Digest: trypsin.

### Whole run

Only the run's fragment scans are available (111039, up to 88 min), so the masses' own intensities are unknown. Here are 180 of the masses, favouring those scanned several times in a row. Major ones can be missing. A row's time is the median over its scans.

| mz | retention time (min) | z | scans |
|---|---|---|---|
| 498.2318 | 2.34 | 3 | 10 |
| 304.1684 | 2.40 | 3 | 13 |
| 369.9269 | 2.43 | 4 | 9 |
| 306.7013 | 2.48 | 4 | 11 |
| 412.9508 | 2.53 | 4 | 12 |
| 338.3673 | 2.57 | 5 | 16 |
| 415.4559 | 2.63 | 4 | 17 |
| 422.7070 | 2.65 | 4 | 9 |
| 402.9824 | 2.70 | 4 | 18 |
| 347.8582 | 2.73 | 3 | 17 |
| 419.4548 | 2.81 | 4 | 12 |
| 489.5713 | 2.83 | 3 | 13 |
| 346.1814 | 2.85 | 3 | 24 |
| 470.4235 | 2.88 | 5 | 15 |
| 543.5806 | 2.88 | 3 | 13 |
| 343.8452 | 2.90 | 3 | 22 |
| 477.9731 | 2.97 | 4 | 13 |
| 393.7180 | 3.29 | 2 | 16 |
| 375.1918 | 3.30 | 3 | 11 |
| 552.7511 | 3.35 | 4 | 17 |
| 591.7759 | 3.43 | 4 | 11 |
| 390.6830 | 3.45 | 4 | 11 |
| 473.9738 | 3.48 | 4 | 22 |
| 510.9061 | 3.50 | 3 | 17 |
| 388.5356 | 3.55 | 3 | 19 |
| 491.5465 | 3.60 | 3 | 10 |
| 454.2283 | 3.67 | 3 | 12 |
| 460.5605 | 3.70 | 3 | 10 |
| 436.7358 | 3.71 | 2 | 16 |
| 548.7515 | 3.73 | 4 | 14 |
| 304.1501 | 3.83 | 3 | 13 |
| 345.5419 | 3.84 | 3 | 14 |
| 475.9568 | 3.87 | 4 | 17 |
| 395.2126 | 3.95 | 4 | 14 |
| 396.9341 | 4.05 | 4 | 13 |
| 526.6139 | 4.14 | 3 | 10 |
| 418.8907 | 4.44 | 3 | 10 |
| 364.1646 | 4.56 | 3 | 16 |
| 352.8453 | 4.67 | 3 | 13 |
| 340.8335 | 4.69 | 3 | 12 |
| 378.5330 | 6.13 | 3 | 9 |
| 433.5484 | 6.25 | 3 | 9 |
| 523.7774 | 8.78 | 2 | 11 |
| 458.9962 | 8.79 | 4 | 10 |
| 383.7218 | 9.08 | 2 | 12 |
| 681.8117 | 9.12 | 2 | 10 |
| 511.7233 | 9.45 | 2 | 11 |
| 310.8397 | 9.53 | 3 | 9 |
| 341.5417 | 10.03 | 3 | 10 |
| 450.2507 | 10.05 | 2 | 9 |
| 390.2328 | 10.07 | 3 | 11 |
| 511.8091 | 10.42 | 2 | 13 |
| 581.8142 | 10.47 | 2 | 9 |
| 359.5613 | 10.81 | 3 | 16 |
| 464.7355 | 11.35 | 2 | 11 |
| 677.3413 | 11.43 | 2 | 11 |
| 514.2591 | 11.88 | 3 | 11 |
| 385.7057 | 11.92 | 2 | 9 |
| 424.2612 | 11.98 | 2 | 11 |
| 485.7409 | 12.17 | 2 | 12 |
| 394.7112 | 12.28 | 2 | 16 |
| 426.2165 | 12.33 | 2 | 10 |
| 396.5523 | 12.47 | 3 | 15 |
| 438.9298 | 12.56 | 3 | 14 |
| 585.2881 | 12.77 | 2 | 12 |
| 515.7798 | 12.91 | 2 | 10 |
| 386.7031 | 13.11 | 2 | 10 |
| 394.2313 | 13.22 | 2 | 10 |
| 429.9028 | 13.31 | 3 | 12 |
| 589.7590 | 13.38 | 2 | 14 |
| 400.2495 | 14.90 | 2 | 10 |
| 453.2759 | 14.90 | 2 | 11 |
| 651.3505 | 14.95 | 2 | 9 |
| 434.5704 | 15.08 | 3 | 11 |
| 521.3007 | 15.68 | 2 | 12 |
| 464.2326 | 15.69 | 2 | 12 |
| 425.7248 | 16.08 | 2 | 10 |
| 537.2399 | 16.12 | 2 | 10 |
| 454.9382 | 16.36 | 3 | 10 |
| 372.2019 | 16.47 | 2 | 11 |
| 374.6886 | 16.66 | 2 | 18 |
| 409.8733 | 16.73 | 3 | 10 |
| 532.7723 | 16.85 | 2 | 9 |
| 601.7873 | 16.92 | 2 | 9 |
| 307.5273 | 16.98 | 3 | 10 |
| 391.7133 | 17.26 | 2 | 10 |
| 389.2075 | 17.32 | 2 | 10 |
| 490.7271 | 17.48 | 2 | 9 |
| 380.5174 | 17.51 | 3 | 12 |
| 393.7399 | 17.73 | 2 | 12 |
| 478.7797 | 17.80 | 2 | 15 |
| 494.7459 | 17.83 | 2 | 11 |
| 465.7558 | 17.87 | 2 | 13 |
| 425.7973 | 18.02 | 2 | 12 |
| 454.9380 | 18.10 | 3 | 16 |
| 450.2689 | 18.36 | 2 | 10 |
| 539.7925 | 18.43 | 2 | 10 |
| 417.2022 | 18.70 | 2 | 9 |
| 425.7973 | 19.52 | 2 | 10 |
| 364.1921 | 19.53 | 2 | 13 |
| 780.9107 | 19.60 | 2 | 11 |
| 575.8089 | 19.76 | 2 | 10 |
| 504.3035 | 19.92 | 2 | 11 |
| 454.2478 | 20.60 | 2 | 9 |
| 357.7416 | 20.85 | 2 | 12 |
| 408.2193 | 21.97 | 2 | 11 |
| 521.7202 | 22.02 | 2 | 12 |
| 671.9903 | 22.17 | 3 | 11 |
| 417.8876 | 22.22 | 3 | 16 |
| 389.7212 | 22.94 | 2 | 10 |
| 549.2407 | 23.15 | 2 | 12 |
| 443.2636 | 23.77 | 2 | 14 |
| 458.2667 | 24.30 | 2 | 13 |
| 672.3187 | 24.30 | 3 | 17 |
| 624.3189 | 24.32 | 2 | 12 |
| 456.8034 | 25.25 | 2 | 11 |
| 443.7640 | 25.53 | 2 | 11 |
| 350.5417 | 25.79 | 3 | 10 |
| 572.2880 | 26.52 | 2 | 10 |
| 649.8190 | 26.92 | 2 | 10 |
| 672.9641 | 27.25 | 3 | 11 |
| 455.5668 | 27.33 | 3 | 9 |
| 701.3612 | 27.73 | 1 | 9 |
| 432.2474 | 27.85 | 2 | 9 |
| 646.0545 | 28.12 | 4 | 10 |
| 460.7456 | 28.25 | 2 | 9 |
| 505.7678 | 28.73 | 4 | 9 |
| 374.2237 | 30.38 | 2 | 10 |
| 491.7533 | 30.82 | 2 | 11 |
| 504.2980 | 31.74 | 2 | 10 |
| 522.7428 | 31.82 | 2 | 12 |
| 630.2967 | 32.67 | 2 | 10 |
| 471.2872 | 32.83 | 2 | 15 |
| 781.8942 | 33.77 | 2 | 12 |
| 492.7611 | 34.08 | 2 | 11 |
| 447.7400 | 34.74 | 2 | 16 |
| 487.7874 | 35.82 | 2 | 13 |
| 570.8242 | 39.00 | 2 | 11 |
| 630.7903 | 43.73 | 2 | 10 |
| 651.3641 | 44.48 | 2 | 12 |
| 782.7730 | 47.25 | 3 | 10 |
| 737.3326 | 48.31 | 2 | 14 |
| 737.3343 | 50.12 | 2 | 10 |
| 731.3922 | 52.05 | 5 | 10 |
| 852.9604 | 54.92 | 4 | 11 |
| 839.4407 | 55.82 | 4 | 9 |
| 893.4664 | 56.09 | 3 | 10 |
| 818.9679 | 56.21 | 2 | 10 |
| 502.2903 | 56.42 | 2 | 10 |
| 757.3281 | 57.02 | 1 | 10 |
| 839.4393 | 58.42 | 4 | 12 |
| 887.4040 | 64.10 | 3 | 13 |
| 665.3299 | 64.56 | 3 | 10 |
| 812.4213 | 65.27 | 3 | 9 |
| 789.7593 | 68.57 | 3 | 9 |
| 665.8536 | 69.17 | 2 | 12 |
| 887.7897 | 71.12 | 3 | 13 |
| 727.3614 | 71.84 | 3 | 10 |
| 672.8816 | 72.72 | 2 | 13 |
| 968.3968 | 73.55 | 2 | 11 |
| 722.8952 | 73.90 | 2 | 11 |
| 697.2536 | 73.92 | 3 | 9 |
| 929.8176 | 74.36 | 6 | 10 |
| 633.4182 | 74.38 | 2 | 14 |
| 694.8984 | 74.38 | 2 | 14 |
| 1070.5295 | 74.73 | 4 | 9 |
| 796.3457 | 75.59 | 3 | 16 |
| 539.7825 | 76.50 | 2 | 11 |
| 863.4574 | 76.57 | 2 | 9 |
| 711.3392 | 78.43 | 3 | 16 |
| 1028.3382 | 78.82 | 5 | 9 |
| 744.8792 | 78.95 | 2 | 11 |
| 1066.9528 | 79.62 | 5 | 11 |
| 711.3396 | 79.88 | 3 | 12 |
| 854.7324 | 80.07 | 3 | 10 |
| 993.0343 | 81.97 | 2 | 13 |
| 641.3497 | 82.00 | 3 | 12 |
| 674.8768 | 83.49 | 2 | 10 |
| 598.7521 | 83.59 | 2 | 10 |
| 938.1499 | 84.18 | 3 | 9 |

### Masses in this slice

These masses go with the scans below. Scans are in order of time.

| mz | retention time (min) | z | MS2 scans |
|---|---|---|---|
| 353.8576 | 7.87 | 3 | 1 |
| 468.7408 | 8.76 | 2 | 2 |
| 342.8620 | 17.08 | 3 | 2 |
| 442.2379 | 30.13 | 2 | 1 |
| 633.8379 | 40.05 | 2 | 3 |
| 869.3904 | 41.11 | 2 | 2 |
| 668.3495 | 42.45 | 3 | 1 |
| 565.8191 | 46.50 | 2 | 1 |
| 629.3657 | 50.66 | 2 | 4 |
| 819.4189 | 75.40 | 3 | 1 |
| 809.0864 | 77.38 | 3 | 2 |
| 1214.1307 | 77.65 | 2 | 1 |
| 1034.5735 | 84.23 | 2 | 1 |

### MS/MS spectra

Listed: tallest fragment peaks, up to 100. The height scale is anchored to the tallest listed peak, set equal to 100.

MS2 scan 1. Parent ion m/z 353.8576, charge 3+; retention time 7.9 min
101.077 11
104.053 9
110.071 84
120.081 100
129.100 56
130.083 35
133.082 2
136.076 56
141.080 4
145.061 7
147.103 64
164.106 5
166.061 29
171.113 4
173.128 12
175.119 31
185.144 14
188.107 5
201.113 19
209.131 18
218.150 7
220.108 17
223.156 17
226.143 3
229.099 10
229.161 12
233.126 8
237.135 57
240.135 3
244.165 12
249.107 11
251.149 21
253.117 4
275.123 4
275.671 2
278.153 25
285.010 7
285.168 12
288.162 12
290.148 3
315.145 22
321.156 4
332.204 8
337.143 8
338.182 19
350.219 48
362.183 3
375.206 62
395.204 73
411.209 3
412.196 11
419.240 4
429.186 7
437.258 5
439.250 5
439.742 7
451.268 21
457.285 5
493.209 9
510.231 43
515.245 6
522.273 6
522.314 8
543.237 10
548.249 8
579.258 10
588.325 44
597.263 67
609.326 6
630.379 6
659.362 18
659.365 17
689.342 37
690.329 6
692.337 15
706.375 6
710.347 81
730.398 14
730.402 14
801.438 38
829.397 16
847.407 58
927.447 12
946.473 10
Peak annotations:
mz,ion
110.071,H immonium
136.076,Y immonium
175.119,y1
275.671,b5^2+
321.156,y2-17
332.204,b3-18
338.182,y2
350.219,b3
395.204,y3
493.209,y4-17
510.231,y4
579.258,y5-18
597.263,y5
692.337,y6-18
710.347,y6
829.397,y7-18
847.407,y7
946.473,y8
Best candidate: LVHLSN[Deamidated]GYR
Match probability: 99%

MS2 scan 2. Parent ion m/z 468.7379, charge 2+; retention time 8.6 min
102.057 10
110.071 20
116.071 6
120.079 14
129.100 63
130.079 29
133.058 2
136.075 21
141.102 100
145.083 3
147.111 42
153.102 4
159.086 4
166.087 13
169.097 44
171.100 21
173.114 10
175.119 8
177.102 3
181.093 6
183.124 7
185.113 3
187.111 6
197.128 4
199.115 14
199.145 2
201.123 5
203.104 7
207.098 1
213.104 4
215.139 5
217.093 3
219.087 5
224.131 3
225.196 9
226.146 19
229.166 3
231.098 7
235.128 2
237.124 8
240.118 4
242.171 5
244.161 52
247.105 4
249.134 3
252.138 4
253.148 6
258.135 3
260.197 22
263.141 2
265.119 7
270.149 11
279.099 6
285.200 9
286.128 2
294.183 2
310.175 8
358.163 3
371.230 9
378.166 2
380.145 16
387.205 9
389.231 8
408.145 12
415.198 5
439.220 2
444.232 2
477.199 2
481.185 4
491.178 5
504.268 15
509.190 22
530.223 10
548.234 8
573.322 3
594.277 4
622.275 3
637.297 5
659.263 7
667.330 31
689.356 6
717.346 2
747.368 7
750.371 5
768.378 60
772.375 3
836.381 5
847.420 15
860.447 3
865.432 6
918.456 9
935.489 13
Peak annotations: nothing assigned
Best candidate: unknown

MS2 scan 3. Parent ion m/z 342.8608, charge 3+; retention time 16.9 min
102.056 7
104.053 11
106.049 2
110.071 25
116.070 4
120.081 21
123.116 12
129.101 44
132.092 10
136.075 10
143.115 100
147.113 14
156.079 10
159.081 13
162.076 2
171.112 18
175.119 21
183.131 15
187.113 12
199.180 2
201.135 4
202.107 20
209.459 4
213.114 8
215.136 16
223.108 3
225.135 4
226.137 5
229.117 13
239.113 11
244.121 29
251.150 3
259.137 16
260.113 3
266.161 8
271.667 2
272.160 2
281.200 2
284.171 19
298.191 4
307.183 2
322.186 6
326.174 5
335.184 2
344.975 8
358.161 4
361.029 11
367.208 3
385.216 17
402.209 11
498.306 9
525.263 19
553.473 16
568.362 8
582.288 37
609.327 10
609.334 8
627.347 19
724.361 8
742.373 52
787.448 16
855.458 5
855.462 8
Peak annotations:
mz,ion
102.056,E immonium
110.071,H immonium
129.101,y1-18
147.113,y1
171.112,b2
266.161,y2-18
284.171,y2
358.161,LDE internal
367.208,y3-18
385.216,y3
498.306,y4
609.334,y5-18
627.347,y5
724.361,y6-18
742.373,y6
855.458,y7
Best candidate: AVLDELTHK as its M+1 isotope
Match probability: 99%

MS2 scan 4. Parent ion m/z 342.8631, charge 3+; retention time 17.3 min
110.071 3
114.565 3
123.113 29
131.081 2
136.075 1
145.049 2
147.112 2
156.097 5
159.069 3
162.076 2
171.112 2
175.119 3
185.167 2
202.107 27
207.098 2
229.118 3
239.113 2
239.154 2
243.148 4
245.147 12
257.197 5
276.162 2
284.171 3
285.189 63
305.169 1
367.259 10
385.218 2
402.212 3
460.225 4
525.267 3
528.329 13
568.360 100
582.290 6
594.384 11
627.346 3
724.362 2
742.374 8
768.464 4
Peak annotations:
mz,ion
110.071,H immonium
147.112,y1
171.112,b2
284.171,y2
305.169,y5-18^2+
385.218,y3
627.346,y5
724.362,y6-18
742.374,y6
Best candidate: AVLDELTHK as its M+1 isotope
Match probability: 80%

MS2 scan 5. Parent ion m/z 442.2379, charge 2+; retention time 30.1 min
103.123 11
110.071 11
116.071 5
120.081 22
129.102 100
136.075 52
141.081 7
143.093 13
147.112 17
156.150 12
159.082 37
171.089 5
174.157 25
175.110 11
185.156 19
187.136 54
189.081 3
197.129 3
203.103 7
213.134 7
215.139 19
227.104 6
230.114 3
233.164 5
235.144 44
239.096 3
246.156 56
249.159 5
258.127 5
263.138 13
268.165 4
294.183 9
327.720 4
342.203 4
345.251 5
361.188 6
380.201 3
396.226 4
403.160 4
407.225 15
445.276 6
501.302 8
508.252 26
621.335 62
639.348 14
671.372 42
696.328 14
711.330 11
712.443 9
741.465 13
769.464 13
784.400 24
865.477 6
Peak annotations:
mz,ion
120.081,F immonium
136.075,Y immonium
235.144,a2
246.156,y2
263.138,b2
361.188,y3
508.252,y4
621.335,y5
784.400,y6
Best candidate: VYIFDAR
Match probability: 50%
Could also be: VYLFDAR (confidence 50%)
The I/L forms fit the peaks equally well.

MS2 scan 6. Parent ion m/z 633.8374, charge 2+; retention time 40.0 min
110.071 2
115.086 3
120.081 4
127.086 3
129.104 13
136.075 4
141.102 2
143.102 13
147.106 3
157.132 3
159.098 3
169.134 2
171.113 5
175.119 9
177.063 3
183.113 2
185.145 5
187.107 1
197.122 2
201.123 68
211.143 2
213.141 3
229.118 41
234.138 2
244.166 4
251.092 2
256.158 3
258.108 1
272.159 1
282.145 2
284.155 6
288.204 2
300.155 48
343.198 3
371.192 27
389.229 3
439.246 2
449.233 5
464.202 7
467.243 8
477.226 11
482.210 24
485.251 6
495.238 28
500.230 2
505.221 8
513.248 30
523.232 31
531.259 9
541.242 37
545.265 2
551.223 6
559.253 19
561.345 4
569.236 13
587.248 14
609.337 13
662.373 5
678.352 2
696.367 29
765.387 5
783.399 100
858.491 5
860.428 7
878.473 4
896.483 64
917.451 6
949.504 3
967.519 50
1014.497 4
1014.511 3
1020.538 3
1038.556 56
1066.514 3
Peak annotations:
mz,ion
136.075,Y immonium
175.119,y1
201.123,a2
229.118,b2
272.159,a3
282.145,b3-18
288.204,y2
300.155,b3
343.198,a4
371.192,b4
609.337,y5
678.352,y6-18
696.367,y6
765.387,y7-18
783.399,y7
878.473,y8-18
896.483,y8
949.504,y9-18
967.519,y9
1020.538,y10-18
1038.556,y10
Best candidate: DIAALSSYGTIR
Match probability: 99%

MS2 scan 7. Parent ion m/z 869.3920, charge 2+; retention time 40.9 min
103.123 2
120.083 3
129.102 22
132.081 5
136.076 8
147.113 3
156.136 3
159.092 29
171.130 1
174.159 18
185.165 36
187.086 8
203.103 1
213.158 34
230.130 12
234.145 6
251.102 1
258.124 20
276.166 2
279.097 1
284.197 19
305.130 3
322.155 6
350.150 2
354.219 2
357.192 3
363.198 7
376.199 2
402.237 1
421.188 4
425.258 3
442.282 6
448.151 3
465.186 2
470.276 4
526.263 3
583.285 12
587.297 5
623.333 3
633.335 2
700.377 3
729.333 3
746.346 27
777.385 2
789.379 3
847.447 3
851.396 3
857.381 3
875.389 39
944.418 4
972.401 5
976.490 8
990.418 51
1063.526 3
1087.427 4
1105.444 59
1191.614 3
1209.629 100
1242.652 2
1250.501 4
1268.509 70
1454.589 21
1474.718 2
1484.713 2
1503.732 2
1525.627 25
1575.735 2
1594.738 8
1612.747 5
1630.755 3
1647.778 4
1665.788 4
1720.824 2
Peak annotations:
mz,ion
136.076,Y immonium
159.092,W immonium
185.165,a2
213.158,b2
230.130,AW-28 internal
251.102,YS internal
258.124,AW internal
276.166,y2
279.097,YD internal
284.197,b3
322.155,WY-28 internal
350.150,WY internal
357.192,VAW internal
363.198,y3
421.188,AWY internal
442.282,a4
470.276,b4
526.263,y4
583.285,y5
633.335,b5
746.346,y6
857.381,y7-18
875.389,y7
972.401,y8-18
990.418,y8
1087.427,y9-18
1105.444,y9
1250.501,y10-18
1268.509,y10
1454.589,y11
1525.627,y12
Best candidate: LVAWYDN[Deamidated]EYGYSTR
Match probability: 99%

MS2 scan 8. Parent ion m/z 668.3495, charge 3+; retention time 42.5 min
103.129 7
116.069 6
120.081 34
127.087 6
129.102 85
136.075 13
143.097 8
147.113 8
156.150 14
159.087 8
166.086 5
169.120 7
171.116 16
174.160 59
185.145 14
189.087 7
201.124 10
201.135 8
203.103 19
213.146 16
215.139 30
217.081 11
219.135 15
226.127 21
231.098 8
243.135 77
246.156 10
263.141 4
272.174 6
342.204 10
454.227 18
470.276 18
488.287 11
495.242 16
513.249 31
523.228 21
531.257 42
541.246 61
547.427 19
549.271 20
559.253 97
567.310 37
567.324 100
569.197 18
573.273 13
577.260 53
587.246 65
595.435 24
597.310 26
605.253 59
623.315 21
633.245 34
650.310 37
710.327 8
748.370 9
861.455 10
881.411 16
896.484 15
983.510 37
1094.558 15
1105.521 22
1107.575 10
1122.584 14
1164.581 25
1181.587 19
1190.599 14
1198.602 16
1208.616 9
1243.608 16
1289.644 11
Peak annotations:
mz,ion
215.139,a2
243.135,b2
272.174,y2
342.204,b3
470.276,y4
567.324,y5
896.484,y8
983.510,y9
1094.558,y10-17
1107.575,b10
1190.599,y11-18
1208.616,y11
Best candidate: IEVPIENPQSDLTPPTPR
Match probability: 90%

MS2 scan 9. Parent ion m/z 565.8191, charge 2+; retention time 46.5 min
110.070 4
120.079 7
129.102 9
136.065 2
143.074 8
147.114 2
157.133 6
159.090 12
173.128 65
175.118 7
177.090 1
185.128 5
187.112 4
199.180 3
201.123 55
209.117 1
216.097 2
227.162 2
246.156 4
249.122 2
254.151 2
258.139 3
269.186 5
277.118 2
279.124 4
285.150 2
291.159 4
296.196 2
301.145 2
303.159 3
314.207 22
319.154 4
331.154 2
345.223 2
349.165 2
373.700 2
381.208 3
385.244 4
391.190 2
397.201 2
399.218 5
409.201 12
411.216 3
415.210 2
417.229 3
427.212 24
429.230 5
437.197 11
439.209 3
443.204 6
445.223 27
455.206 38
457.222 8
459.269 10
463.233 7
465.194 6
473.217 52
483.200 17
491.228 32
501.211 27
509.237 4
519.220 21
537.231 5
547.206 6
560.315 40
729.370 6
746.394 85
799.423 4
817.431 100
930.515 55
Peak annotations:
mz,ion
157.133,LA-28 internal
159.090,W immonium
173.128,a2
175.118,y1
185.128,LA internal
201.123,b2
216.097,TN internal
246.156,y2
296.196,b3-18
314.207,b3
345.223,y3
373.700,y6^2+
385.244,b4
459.269,y4
473.217,AWTN internal
560.315,y5
729.370,y6-17
746.394,y6
799.423,y7-18
817.431,y7
930.515,y8
Best candidate: SLLAWTNVAR
Match probability: 99%

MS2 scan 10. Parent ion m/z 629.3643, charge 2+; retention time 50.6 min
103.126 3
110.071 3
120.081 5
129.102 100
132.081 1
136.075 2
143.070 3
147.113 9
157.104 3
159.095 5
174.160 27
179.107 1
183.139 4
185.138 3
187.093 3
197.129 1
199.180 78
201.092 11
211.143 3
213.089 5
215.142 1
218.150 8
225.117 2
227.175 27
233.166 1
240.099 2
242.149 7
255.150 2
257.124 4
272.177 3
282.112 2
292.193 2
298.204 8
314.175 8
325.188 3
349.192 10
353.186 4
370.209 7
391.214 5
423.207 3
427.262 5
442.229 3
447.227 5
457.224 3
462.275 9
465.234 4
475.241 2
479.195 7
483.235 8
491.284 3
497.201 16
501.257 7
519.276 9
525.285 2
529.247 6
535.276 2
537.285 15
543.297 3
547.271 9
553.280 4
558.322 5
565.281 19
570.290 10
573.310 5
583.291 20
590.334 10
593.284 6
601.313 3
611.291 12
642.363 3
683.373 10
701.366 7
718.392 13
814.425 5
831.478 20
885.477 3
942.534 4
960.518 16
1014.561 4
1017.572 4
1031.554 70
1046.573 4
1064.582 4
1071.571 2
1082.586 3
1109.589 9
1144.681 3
Peak annotations:
mz,ion
129.102,y1-18
147.113,y1
199.180,a2
218.150,y2
227.175,b2
349.192,y3
370.209,LQQ internal
442.229,AELQ internal
462.275,y4
573.310,y5-17
590.334,y5
701.366,y6-17
718.392,y6
831.478,y7
960.518,y8
1031.554,y9
Best candidate: LIAELQQIMAK
Match probability: 99%

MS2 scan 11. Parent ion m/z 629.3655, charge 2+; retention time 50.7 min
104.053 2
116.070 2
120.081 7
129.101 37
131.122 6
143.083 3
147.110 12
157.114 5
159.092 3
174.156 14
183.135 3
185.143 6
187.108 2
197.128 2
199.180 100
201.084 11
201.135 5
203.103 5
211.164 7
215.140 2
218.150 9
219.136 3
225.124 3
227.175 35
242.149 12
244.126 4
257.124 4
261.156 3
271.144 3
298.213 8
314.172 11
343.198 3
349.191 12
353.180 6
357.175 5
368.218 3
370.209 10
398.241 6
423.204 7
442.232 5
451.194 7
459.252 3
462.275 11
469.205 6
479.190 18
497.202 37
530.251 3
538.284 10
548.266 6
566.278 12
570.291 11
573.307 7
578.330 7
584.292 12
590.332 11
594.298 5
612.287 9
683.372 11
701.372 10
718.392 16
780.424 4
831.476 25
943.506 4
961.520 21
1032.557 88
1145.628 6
The same precursor as scan 10 and at about the same time. Recurring here: that scan's b2, y1, y2, y3, y4, y5, y6 and y7.
Peak annotations:
mz,ion
104.053,M immonium
129.101,y1-18
147.110,y1
199.180,a2
218.150,y2
227.175,b2
298.213,b3
314.172,IAE internal
349.191,y3
370.209,LQQ internal
442.232,AELQ internal
462.275,y4
573.307,y5-17
590.332,y5
701.372,y6-17
718.392,y6
831.476,y7
Best candidate: LIAELQQIMAK
Match probability: 99%

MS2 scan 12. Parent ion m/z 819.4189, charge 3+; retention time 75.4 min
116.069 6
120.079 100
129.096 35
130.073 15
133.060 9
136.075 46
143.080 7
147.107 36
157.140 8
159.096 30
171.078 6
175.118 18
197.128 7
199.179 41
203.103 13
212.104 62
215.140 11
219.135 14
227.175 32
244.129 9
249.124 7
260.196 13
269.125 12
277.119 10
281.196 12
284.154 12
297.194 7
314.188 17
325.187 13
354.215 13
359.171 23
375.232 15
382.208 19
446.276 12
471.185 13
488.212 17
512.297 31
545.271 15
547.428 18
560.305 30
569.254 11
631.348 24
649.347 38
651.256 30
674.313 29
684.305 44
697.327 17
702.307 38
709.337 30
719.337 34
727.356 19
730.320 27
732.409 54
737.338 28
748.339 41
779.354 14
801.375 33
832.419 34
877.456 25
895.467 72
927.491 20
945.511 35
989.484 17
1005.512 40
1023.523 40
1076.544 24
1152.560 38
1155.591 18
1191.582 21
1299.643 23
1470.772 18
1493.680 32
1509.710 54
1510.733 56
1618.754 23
Peak annotations:
mz,ion
120.079,F immonium
136.075,Y immonium
199.179,a2
227.175,b2
260.196,y2
269.125,GPN internal
325.187,PNI internal
359.171,PNF internal
382.208,GPNI internal
446.276,y3
488.212,PNFE internal
631.348,y5
732.409,y6
832.419,b8
877.456,y7-18
895.467,y7
927.491,b9-18
945.511,b9
1005.512,y8-18
1023.523,y8
1152.560,y9
1299.643,y10
1493.680,y12-17
1510.733,y12
Best candidate: ILSSYGPNIPNFEQYTANWLK as its M+1 isotope
Match probability: 99%

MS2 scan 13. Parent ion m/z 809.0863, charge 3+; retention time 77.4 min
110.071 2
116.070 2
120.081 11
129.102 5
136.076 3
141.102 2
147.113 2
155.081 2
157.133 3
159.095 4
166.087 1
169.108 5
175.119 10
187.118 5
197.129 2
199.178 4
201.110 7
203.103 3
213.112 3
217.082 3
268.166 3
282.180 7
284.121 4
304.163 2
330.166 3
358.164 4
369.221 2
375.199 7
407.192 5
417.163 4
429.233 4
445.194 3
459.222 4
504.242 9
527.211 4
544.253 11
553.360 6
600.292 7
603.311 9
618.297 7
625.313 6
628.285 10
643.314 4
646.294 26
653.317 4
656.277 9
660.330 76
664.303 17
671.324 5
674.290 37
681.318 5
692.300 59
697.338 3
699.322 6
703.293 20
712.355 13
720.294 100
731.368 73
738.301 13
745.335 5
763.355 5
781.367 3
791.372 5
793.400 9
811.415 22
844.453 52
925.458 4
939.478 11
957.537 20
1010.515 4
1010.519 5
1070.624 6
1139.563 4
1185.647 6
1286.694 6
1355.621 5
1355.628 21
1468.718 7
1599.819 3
Peak annotations:
mz,ion
175.119,y1
217.082,TD internal
268.166,PAV internal
282.180,b3-18
284.121,DPA internal
304.163,y2
330.166,SIE internal
375.199,y3
417.163,AETD internal
429.233,b4
445.194,SIED internal
504.242,y4
603.311,y5
660.330,y6
712.355,b7
731.368,y7
811.415,b8
844.453,y8
939.478,b9
957.537,y9
1010.515,b10
1070.624,y10
1139.563,b11
1185.647,y11
1286.694,y12
1355.628,b13
1468.718,b14
Best candidate: VSIEDPAVQAETDLLIAGVEAER
Match probability: 99%

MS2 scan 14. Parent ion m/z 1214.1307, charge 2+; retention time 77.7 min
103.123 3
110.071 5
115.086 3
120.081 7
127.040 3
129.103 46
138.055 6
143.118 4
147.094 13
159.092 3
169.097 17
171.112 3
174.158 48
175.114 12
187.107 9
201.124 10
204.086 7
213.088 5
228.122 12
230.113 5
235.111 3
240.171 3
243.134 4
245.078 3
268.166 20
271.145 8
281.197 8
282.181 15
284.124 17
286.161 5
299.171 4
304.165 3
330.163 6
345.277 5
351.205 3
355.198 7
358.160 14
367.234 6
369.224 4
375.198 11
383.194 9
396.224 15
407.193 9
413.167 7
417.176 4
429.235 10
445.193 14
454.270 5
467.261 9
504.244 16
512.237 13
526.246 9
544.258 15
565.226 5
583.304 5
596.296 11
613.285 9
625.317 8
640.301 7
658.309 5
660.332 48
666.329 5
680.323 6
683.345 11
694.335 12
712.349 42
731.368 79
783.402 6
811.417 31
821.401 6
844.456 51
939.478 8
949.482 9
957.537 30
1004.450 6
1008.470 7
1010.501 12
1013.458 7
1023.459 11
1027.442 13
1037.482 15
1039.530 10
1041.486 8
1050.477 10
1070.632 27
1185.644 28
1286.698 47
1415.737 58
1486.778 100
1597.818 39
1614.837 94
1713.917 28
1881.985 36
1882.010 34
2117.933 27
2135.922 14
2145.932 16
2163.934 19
Peak annotations:
mz,ion
143.118,AV-28 internal
169.097,b2-18
171.112,AV internal
187.107,b2
201.124,SI internal
213.088,DP internal
243.134,IE internal
245.078,ED internal
268.166,PAV internal
282.181,b3-18
284.124,DPA internal
299.171,AVQ internal
304.165,y2
358.160,IED internal
375.198,y3
383.194,DPAV internal
396.224,PAVQ internal
413.167,EDPA internal
429.235,b4
445.193,SIED internal
467.261,PAVQA internal
504.244,y4
526.246,b5-18
544.258,b5
660.332,y6
694.335,b7-18
712.349,b7
731.368,y7
811.417,b8
844.456,y8
939.478,b9
957.537,y9
1010.501,b10
1070.632,y10
1185.644,y11
1286.698,y12
1415.737,y13
1486.778,y14
1597.818,y15-17
1614.837,y15
1713.917,y16
1881.985,y18
Best candidate: VSIEDPAVQAETDLLIAGVEAER as its M+2 isotope
Match probability: 99%

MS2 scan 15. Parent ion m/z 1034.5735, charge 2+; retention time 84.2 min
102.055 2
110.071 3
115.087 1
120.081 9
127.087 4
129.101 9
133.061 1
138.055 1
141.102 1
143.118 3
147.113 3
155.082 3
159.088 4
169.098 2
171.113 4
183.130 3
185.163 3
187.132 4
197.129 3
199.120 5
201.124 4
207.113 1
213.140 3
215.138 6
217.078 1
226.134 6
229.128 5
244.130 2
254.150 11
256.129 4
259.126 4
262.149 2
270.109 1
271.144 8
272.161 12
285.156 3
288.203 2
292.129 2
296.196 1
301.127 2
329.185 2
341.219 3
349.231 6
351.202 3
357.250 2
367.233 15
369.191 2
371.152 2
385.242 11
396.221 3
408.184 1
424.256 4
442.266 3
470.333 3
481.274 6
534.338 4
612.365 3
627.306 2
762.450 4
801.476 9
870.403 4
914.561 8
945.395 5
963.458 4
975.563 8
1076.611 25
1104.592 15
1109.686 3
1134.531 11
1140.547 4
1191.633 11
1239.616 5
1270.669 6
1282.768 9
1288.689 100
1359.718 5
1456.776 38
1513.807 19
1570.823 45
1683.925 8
Peak annotations:
mz,ion
102.055,E immonium
120.081,F immonium
127.087,GP-28 internal
141.102,PA-28 internal
143.118,a2
155.082,GP internal
169.098,PA internal
171.113,b2
197.129,LT-18 internal
215.138,LT internal
254.150,b3-18
272.161,b3
288.203,y2
341.219,LLGG internal
357.250,a4
367.233,b4-18
385.242,b4
534.338,y4
612.365,b7
762.450,b9-18
975.563,y9
1076.611,y10
1191.633,y11
1270.669,y12-18
1288.689,y12
1359.718,y13
1456.776,y14
1513.807,y15
1570.823,y16
1683.925,y17
Best candidate: GLTLLGGPAPN[Deamidated]TGAALEFVLR
Match probability: 99%

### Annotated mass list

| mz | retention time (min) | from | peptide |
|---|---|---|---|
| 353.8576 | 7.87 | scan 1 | LVHLSN[Deamidated]GYR |
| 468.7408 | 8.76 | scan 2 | not assigned |
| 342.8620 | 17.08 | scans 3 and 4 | AVLDELTHK as its M+1 isotope |
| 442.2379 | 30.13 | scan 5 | VYIFDAR (I or L uncertain) |
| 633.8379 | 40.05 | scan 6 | DIAALSSYGTIR |
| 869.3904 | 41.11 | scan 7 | LVAWYDN[Deamidated]EYGYSTR |
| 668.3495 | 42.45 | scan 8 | IEVPIENPQSDLTPPTPR |
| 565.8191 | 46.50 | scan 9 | SLLAWTNVAR |
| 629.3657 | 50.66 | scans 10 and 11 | LIAELQQIMAK |
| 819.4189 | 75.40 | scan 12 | ILSSYGPNIPNFEQYTANWLK as its M+1 isotope |
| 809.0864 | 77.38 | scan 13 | VSIEDPAVQAETDLLIAGVEAER |
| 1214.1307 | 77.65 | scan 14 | VSIEDPAVQAETDLLIAGVEAER as its M+2 isotope |
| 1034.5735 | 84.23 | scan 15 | GLTLLGGPAPN[Deamidated]TGAALEFVLR |